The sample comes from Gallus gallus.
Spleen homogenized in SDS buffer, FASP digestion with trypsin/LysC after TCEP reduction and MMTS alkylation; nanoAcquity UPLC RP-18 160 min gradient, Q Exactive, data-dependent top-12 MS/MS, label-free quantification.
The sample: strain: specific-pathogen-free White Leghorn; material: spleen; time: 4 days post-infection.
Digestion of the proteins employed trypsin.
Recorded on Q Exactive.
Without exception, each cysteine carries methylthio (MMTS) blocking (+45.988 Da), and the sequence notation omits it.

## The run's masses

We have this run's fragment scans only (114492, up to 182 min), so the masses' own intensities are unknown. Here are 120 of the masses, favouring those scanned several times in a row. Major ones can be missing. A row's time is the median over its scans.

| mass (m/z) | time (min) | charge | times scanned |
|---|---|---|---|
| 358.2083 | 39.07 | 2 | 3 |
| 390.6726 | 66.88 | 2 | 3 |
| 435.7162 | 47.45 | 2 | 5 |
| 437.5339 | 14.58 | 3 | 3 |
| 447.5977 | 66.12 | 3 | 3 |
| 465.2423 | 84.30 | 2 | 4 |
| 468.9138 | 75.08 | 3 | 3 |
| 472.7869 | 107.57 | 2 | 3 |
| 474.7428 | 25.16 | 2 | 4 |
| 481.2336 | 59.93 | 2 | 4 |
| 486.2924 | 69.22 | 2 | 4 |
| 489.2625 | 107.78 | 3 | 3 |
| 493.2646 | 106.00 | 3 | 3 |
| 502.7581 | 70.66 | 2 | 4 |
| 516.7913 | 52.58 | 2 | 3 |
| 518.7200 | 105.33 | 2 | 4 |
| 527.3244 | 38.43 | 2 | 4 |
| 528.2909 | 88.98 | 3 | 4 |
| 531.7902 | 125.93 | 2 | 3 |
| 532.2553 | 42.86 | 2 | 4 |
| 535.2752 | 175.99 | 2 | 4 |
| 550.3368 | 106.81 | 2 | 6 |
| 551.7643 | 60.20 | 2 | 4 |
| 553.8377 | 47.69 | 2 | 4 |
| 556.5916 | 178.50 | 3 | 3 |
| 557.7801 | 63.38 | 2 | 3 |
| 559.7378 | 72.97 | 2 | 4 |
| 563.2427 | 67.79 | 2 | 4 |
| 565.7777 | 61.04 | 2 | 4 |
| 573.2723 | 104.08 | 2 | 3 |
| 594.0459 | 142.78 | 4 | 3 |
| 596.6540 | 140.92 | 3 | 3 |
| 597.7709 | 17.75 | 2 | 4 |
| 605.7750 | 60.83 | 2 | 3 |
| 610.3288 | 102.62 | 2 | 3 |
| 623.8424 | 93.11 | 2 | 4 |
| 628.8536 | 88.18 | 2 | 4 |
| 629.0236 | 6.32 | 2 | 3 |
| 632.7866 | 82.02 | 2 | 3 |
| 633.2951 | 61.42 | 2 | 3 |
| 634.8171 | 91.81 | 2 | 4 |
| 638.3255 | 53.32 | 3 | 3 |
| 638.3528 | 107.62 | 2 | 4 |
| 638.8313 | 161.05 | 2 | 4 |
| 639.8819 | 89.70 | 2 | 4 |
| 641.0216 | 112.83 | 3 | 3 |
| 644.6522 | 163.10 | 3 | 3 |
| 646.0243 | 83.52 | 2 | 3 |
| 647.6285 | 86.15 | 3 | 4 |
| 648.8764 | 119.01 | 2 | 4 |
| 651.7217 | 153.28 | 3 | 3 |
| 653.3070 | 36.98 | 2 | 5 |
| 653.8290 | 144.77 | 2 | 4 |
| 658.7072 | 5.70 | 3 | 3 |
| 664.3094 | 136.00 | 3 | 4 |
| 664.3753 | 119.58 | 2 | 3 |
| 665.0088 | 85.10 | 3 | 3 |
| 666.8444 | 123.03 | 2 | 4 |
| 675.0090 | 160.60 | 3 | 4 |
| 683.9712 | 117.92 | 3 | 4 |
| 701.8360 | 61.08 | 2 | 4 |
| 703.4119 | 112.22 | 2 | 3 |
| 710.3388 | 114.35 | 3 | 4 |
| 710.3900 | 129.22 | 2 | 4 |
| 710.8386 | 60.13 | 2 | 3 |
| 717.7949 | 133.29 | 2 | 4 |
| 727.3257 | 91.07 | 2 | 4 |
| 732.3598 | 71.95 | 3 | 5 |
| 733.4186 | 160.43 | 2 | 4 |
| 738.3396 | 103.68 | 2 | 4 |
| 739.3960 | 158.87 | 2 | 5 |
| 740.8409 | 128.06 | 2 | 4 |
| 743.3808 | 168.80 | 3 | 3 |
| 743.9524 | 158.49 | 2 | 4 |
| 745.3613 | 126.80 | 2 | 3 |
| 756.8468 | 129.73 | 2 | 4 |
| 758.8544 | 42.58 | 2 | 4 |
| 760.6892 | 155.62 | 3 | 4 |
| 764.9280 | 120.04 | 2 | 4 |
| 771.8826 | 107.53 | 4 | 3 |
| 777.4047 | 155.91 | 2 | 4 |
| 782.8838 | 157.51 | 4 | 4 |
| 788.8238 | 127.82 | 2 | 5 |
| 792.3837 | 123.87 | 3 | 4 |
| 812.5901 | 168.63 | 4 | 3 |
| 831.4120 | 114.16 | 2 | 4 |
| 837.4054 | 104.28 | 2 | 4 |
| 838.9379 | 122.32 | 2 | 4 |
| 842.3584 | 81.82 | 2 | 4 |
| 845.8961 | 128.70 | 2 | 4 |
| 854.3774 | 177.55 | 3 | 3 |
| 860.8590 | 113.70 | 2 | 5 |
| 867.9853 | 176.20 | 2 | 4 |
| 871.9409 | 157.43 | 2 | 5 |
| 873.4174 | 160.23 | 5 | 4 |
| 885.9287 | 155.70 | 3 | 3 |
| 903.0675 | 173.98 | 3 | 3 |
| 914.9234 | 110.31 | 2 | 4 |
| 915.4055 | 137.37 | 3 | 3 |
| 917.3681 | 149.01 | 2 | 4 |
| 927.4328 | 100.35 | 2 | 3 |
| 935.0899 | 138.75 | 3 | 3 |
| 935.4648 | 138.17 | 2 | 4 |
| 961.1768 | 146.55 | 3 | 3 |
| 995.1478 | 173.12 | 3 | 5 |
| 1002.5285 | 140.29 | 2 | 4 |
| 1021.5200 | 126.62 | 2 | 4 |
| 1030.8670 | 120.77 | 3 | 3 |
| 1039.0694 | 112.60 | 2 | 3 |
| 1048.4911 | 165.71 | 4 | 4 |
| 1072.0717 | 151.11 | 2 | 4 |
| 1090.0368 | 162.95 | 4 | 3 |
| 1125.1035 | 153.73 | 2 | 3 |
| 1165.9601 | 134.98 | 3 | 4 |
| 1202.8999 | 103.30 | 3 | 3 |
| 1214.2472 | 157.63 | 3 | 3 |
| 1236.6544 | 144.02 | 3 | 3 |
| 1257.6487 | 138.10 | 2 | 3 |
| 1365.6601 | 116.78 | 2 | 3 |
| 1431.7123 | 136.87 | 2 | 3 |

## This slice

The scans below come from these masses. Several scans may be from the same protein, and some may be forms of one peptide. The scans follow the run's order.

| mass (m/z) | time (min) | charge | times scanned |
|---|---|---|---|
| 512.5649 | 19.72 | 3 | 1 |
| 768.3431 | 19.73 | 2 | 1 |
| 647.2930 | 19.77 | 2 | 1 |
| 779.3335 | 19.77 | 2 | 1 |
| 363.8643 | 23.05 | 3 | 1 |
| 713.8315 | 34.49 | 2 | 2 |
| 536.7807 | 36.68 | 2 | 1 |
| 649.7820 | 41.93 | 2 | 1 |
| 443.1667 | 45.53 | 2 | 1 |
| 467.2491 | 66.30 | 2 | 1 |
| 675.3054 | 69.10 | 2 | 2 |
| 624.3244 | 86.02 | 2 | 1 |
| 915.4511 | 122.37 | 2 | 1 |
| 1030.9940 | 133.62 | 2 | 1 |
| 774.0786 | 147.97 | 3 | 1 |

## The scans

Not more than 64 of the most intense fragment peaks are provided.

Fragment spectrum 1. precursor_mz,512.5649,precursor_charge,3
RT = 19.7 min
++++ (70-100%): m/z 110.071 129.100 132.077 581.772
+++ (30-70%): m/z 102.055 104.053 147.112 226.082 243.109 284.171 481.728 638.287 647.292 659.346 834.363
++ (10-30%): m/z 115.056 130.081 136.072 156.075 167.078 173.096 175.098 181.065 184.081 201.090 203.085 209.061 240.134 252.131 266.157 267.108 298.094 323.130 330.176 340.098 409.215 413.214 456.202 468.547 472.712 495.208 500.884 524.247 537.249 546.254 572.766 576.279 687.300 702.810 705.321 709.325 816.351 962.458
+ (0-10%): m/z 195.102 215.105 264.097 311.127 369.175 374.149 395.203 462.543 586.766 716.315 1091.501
Putative IDs:
1. NQMAEKEEYEHK, probability 99%
Labelled peaks:
E immonium	102.06
M immonium	104.05
H immonium	110.07
y1+	147.11
int. MA	203.09
b2-NH3+	226.08
b2+	243.11
int. EH	267.11
y2+	284.17
b3+	374.15
y3-H2O+	395.20
y3+	413.21
y7++	481.73
y8-H2O++	537.25
y8++	546.25
y9-H2O++	572.77
y4+	576.28
y9++	581.77
y10-H2O++	638.29
y10++	647.29
y11-NH3++	702.81
y5+	705.32
y6-H2O+	816.35
y6+	834.36
y7+	962.46
y8+	1091.50

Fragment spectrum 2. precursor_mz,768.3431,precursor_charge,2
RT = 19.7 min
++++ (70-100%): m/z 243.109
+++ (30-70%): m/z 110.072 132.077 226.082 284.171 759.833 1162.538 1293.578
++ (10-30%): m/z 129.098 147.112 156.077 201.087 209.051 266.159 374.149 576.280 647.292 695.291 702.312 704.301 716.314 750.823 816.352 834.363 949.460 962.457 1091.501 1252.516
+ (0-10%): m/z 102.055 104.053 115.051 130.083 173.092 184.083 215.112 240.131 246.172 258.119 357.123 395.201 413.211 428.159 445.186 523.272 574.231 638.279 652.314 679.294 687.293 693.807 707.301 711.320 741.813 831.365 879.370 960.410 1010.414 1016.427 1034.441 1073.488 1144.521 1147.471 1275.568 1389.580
The same neutral mass as scan 1, in a different charge state and at about the same time. The peaks in common include scan 1's y1+, y2+, y3+, y4+, y6+, y7+, y8+ and y10++.
Putative IDs:
1. NQMAEKEEYEHK, probability 99%
Labelled peaks:
E immonium	102.06
M immonium	104.05
H immonium	110.07
y1+	147.11
int. AE-CO	173.09
int. AE	201.09
a2+	215.11
b2-NH3+	226.08
b2+	243.11
y2-H2O+	266.16
y2+	284.17
b3-NH3+	357.12
b3+	374.15
y3-H2O+	395.20
y3+	413.21
b4-NH3+	428.16
b4+	445.19
b5+	574.23
y4+	576.28
y10++	647.29
b11++	695.29
y11++	711.32
prec-NH3++	759.83
y6-H2O+	816.35
b7+	831.37
y6+	834.36
b8+	960.41
y7+	962.46
y8-H2O+	1073.49
y8+	1091.50
y9-H2O+	1144.52
y9+	1162.54
b10+	1252.52
y10-H2O+	1275.57
y10+	1293.58
b11+	1389.58

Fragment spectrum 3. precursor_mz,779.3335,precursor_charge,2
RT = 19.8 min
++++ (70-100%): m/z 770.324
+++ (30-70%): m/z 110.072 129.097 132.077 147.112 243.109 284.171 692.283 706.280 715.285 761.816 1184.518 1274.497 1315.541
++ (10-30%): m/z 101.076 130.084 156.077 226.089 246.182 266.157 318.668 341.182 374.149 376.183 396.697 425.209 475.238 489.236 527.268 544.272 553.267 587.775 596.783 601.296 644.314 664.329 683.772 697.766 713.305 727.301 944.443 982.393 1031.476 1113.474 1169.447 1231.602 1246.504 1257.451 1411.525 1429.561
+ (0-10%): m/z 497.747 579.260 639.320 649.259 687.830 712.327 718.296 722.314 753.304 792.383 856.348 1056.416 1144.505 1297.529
Against scan 1, the neutral mass is about 21.98 Da heavier. Recurring here: that scan's b2+, b3+, y1+ and y2+. Moved by the same mass: scan 1's y5+ to 727.30, y6+ to 856.35, y8+ to 1113.47.
Putative IDs:
1. NQMAEKEEYEHK with a sodium ion in place of a proton (+21.982 Da); the site is not settled, probability 90%
Labelled peaks:
H immonium	110.07
y1-NH3+	130.08
y1+	147.11
b2+	243.11
y2+	284.17
b3+	374.15
b11-NH3++	697.77
b11++	706.28
y11-H2O++	713.31
y11++	722.31
y5+	727.30
prec-H2O++	770.32
y6+	856.35
b8+	982.39
y8+	1113.47
y9+	1184.52
a10+	1246.50
b10+	1274.50

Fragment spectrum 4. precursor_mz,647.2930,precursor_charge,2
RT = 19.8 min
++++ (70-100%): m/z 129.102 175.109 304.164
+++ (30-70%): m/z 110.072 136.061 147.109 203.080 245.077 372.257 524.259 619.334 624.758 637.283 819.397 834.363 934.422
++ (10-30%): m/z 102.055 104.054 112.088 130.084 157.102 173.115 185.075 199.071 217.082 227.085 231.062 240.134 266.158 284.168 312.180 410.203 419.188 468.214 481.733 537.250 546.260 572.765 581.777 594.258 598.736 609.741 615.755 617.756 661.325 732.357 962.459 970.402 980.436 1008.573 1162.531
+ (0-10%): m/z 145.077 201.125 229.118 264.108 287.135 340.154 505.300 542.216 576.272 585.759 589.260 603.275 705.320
Compared with scan 2, the neutral mass is about 242.10 Da lighter. Shared peaks include scan 2's y2+, y4+, y6+, y7+ and y9+. Moved by the same mass: scan 2's b7+ to 589.26 (b5+ here).
Putative IDs:
1. MAEKEEYEHK, probability 99%
Labelled peaks:
E immonium	102.06
M immonium	104.05
H immonium	110.07
y1-H2O+	129.10
y1-NH3+	130.08
b2-H2O+	185.08
y2+	284.17
y7++	481.73
y8-H2O++	537.25
y8++	546.26
y9-H2O++	572.77
y4+	576.27
y9++	581.78
b5+	589.26
y5+	705.32
y6+	834.36
y7+	962.46
y9+	1162.53

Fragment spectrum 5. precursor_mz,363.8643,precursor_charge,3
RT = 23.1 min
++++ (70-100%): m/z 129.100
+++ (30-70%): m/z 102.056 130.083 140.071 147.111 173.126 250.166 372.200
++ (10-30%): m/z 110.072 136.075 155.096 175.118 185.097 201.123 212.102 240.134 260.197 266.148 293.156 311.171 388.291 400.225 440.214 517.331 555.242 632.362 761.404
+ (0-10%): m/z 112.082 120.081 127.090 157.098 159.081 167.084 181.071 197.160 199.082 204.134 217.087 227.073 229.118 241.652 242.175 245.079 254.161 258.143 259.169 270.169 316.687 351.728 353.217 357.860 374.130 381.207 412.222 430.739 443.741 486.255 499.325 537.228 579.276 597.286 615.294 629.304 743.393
Putative IDs:
1. QTVEDEKLK, probability 99%
Labelled peaks:
E immonium	102.06
y1-H2O+	129.10
y1+	147.11
b2-H2O+	212.10
y4-H2O++	250.17
y4++	259.17
y2+	260.20
b3-H2O+	311.17
y5++	316.69
prec-H2O+++	357.86
y6-H2O++	372.20
y6++	381.21
y3+	388.29
y7++	430.74
b4-H2O+	440.21
int. DEKL	486.26
y4-H2O+	499.33
y4+	517.33
b5-H2O+	555.24
y5+	632.36
y6-H2O+	743.39
y6+	761.40

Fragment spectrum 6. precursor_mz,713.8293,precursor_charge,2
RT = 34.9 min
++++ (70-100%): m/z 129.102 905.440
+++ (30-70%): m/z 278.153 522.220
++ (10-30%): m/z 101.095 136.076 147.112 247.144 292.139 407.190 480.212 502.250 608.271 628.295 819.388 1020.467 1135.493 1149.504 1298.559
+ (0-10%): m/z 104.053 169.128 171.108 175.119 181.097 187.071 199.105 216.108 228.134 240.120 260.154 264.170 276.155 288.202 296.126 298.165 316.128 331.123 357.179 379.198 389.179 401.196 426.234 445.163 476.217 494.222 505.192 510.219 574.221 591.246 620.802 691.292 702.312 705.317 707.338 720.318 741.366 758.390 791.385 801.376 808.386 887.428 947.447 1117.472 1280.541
Putative IDs:
1. KYDDPTVQSDMK, probability 99%
Labelled peaks:
M immonium	104.05
y1-H2O+	129.10
Y immonium	136.08
y1+	147.11
int. VQ	228.13
a2+	264.17
y2+	278.15
int. QSD	331.12
a3+	379.20
b3-H2O+	389.18
b7-H2O++	401.20
b3+	407.19
int. PTVQ	426.23
y4+	480.21
a4+	494.22
b4-NH3+	505.19
b4+	522.22
y5-NH3+	591.25
y5+	608.27
int. PTVQSD	628.30
b6-H2O+	702.31
prec-NH3++	705.32
y6+	707.34
b6+	720.32
b7-H2O+	801.38
y7+	808.39
b7+	819.39
y8-H2O+	887.43
y8+	905.44
b8+	947.45
y9+	1020.47
y10-H2O+	1117.47
y10+	1135.49
b10+	1149.50
b11+	1280.54
y11+	1298.56

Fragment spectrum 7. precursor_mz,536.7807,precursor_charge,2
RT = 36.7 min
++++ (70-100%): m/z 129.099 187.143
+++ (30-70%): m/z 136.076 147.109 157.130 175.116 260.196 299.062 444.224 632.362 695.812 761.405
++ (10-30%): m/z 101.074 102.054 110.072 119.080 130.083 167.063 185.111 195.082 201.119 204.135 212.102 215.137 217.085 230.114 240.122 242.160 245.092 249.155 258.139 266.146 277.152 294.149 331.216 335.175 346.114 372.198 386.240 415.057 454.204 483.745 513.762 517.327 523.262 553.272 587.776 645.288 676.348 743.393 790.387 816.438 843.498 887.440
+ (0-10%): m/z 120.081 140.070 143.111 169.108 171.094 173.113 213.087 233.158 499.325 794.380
Against scan 5, this peptide measures about 17.02 Da lighter. The peaks in common include that scan's y2+, y4+, y5+ and y6+.
Putative IDs:
1. [Gln->pyro-Glu]-QTVEDEKLK, probability 90%
Labelled peaks:
E immonium	102.05
b2+	213.09
y2+	260.20
b3-H2O+	294.15
y6-H2O++	372.20
y4-H2O+	499.33
y4+	517.33
y5+	632.36
y6-H2O+	743.39
y6+	761.41

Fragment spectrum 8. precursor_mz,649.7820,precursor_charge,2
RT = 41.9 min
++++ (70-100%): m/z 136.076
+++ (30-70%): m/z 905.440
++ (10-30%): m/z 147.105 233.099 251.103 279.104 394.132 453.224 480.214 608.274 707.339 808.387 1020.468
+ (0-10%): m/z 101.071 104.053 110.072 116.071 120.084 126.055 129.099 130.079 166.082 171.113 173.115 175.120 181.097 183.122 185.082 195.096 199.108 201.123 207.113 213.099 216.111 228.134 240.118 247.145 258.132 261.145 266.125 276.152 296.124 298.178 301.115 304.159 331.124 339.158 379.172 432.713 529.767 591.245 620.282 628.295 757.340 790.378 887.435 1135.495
Compared with scan 6, this peptide measures about 128.09 Da lighter. Shared peaks include that scan's y4+, y5+, y6+, y7+, y8+, y9+ and y10+.
Putative IDs:
1. YDDPTVQSDMK, probability 99%
Labelled peaks:
Q immonium	101.07
M immonium	104.05
Y immonium	136.08
int. PT-CO	171.11
int. PT-H2O	181.10
int. PT	199.11
int. TV	201.12
int. VQ	228.13
a2+	251.10
y5-NH3++	296.12
int. PTV	298.18
int. QSD	331.12
y8++	453.22
y4+	480.21
y5-NH3+	591.25
y5+	608.27
int. PTVQSD	628.30
y6+	707.34
y7-H2O+	790.38
y7+	808.39
y8-H2O+	887.44
y8+	905.44
y9+	1020.47
y10+	1135.50

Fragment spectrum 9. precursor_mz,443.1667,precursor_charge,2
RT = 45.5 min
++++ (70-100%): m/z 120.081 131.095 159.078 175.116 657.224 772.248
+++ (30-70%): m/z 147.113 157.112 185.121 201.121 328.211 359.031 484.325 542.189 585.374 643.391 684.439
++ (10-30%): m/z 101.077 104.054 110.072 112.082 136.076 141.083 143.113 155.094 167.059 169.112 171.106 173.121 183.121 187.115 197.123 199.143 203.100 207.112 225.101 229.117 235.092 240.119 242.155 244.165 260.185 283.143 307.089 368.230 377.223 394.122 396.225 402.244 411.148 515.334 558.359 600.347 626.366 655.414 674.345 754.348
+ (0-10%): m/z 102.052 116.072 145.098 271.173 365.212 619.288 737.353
Putative IDs:
1. IDDMSCR, probability 99%
Labelled peaks:
M immonium	104.05
y1+	175.12
a2+	201.12
b2+	229.12
y2-NH3+	307.09
y3-NH3+	394.12
y3+	411.15
y4+	542.19
y5+	657.22
y6+	772.25

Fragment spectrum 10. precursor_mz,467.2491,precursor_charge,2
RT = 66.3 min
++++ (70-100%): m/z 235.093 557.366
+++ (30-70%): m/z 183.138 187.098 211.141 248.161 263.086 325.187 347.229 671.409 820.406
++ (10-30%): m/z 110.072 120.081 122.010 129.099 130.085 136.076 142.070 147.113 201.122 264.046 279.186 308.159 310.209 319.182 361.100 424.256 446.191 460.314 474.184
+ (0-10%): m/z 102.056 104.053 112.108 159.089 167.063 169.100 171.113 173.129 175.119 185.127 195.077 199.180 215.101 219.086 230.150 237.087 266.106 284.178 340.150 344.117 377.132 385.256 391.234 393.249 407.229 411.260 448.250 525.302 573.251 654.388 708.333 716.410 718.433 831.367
Putative IDs:
1. LCNPIVTK, probability 50%
2. ICNPIVTK, probability 50%
The sequence fits with Ile and with Leu.
Labelled peaks, assuming the first:
y1-NH3+	130.09
y1+	147.11
int. VT-CO	173.13
int. VT	201.12
y2-H2O+	230.15
a2+	235.09
y2+	248.16
b2+	263.09
int. CN	264.05
y5++	279.19
int. NPI	325.19
y3+	347.23
int. CNP	361.10
b3+	377.13
int. PIVT	411.26
int. NPIV	424.26
a4+	446.19
y4+	460.31
b4+	474.18
y5+	557.37
y6-NH3+	654.39
y6+	671.41
y7+	820.41

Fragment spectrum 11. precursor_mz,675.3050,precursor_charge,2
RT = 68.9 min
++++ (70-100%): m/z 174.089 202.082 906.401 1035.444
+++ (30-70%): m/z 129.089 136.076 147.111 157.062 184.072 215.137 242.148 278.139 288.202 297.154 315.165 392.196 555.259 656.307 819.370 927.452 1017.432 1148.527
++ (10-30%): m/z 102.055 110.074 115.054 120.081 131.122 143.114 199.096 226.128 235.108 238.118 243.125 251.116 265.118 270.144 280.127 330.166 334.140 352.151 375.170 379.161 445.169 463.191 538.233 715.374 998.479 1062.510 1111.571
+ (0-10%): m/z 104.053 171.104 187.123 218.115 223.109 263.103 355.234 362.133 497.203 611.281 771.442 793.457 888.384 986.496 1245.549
Putative IDs:
1. NSLESYTYNMK, probability 99%
Labelled peaks:
E immonium	102.06
M immonium	104.05
Y immonium	136.08
y1+	147.11
a2+	174.09
b2-H2O+	184.07
b2+	202.08
int. YT	265.12
b3-H2O+	297.15
b3+	315.17
int. SLE	330.17
int. SYT-H2O	334.14
int. SYT	352.15
y3-NH3+	375.17
int. TYN	379.16
y3+	392.20
y4-NH3+	538.23
y4+	555.26
y5+	656.31
y6+	819.37
y7-H2O+	888.38
y7+	906.40
y8-H2O+	1017.43
y8+	1035.44
y9+	1148.53

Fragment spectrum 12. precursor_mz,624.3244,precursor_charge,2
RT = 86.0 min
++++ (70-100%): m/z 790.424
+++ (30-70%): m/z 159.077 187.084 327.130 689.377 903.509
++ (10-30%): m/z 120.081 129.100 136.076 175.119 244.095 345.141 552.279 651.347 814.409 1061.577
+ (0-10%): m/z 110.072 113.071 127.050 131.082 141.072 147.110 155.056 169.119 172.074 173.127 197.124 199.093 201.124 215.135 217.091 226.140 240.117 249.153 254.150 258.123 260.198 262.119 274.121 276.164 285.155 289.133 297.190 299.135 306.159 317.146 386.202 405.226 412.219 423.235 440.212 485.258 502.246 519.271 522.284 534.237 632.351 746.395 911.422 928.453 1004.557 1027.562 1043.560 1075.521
Putative IDs:
1. DAGTITGLNVMR, probability 99%
Labelled peaks:
a2+	159.08
y1+	175.12
b3+	244.10
int. GLN	285.16
y2-NH3+	289.13
y2+	306.16
a4+	317.15
b4-H2O+	327.13
b4+	345.14
int. TGLN	386.20
y3+	405.23
b5-H2O+	440.21
y4-NH3+	502.25
y4+	519.27
y10-H2O++	522.28
y5+	632.35
y6+	689.38
y7+	790.42
y8+	903.51
y9+	1004.56
y10-H2O+	1043.56
y10+	1061.58
Probably mixed in: GNFNYVEFTR, charge 2, m/z 623.80; its peaks: y2+ 276.16, y3+ 423.24, y4+ 552.28, y5+ 651.35, y6+ 814.41, y7+ 928.45, y8+ 1075.52

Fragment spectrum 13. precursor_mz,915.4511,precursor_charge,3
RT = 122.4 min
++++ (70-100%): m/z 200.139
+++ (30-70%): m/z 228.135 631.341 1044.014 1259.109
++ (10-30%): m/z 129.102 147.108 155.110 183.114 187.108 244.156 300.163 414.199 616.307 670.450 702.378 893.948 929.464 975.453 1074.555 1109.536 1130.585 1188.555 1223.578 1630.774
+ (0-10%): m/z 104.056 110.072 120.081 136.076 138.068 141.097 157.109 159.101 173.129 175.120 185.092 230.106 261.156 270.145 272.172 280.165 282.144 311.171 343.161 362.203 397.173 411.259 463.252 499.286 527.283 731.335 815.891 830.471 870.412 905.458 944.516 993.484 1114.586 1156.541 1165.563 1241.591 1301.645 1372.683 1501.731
Putative IDs:
1. NIADLMTQAGVEELEGENKAPATTNK, probability 99%
Labelled peaks:
y1-H2O+	129.10
a2+	200.14
b2+	228.14
y2+	261.16
int. PAT	270.15
b3-NH3+	282.14
y3+	362.20
b4-NH3+	397.17
b4+	414.20
y4+	463.25
a5+	499.29
b5+	527.28
y6+	631.34
y7+	702.38
y15++	815.89
y8+	830.47
b8-NH3+	870.41
y17++	893.95
y18++	929.46
y9+	944.52
y19++	993.48
y20++	1044.01
y21++	1109.54
y11+	1130.59
y23++	1223.58
y24++	1259.11
y15+	1630.77

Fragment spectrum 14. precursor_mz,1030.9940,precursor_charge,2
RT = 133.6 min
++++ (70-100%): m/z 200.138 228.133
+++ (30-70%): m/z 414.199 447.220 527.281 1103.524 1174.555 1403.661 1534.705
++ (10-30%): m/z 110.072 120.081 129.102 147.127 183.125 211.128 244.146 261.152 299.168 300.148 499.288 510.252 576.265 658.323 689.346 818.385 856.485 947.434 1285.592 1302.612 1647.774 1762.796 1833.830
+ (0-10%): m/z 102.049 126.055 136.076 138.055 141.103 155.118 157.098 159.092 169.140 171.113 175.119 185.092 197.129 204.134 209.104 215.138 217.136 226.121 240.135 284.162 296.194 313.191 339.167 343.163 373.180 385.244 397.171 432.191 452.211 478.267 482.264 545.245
Compared with scan 13, this peptide measures about 683.36 Da lighter. Shared peaks include scan 13's b2+, b4+, b5+ and y2+. Shifted by that mass: scan 13's y11+ to 447.22 (y4+ here), y15+ to 947.43 (y8+ here).
Putative IDs:
1. NIADLMTQAGVEELEGENK, probability 99%
Labelled peaks:
y1-H2O+	129.10
int. GV	157.10
a2+	200.14
b2+	228.13
y2+	261.15
b3+	299.17
b4-NH3+	397.17
b4+	414.20
int. MTQA	432.19
y4+	447.22
a5+	499.29
b5-NH3+	510.25
b5+	527.28
y5+	576.27
b6+	658.32
y6+	689.35
y7+	818.39
y8+	947.43
y10+	1103.52
y11+	1174.56
y12-NH3+	1285.59
y12+	1302.61
y13+	1403.66
y14+	1534.71
y15+	1647.77
y16+	1762.80
y17+	1833.83

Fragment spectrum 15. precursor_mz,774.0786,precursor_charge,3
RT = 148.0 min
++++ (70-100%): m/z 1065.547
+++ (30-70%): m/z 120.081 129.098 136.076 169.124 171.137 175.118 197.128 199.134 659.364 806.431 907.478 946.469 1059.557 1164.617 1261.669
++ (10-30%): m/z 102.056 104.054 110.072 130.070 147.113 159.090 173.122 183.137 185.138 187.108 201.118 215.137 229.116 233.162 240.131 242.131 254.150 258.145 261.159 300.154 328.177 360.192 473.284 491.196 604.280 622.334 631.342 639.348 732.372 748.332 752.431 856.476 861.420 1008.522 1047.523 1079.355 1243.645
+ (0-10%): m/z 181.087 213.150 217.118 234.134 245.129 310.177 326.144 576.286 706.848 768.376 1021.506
Putative IDs:
1. VVEKPFMDLPVGTTFWLGQR, probability 99%
Labelled peaks:
E immonium	102.06
M immonium	104.05
F immonium	120.08
W immonium	159.09
y1+	175.12
int. PV	197.13
int. VE	229.12
int. PF	245.13
int. PVG	254.15
int. EK	258.15
b3-H2O+	310.18
y4+	473.28
int. PFMD	491.20
int. PFMDL	604.28
y11-H2O++	622.33
y11++	631.34
y5+	659.36
y6+	806.43
y7+	907.48
b8+	946.47
y8+	1008.52
y9-H2O+	1047.52
b9+	1059.56
y9+	1065.55
y10+	1164.62
y11-H2O+	1243.65
y11+	1261.67

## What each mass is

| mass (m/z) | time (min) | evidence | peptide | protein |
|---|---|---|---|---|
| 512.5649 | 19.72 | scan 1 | NQMAEKEEYEHK | Heat shock 70 kDa protein (P08106) |
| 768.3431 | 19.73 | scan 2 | NQMAEKEEYEHK | Heat shock 70 kDa protein (P08106) |
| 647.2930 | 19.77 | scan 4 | MAEKEEYEHK | Heat shock 70 kDa protein (P08106) |
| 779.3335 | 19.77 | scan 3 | NQMAEKEEYEHK with a sodium ion in place of a proton (+21.982 Da); the site is not settled | Heat shock 70 kDa protein (P08106) |
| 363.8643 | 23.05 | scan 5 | QTVEDEKLK | Heat shock 70 kDa protein (P08106) |
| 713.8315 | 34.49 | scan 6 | KYDDPTVQSDMK | Heat shock 70 kDa protein (P08106) |
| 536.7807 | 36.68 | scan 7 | [Gln->pyro-Glu]-QTVEDEKLK | Heat shock 70 kDa protein (P08106) |
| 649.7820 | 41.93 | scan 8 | YDDPTVQSDMK | Heat shock 70 kDa protein (P08106) |
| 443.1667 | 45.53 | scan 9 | IDDMSCR | HSBP1 |
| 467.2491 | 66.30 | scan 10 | LCNPIVTK (I or L uncertain) | Heat shock 70 kDa protein (P08106) |
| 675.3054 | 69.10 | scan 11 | NSLESYTYNMK | Heat shock 70 kDa protein (P08106) |
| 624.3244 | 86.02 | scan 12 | DAGTITGLNVMR | Heat shock 70 kDa protein (P08106) |
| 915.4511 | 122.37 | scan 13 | NIADLMTQAGVEELEGENKAPATTNK | HSBP1 |
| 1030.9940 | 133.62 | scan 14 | NIADLMTQAGVEELEGENK | HSBP1 |
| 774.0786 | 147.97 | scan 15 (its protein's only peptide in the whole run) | VVEKPFMDLPVGTTFWLGQR | NEL (rests on one peptide) |

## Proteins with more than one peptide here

- Scans 1, 2, 3, 4, 5, 6, 7, 8, 10, 11 and 12: 8 peptides of Heat shock 70 kDa protein (P08106). These scans cover residues 78-89, 161-172, 543-562, 587-598 and 605-612 of its 634 residues.
- Scans 9, 13 and 14: 3 peptides of Heat shock factor-binding protein 1 (HSBP1, A0A1D5PAM4). These scans cover residues 38-44 and 51-76 of its 77 residues.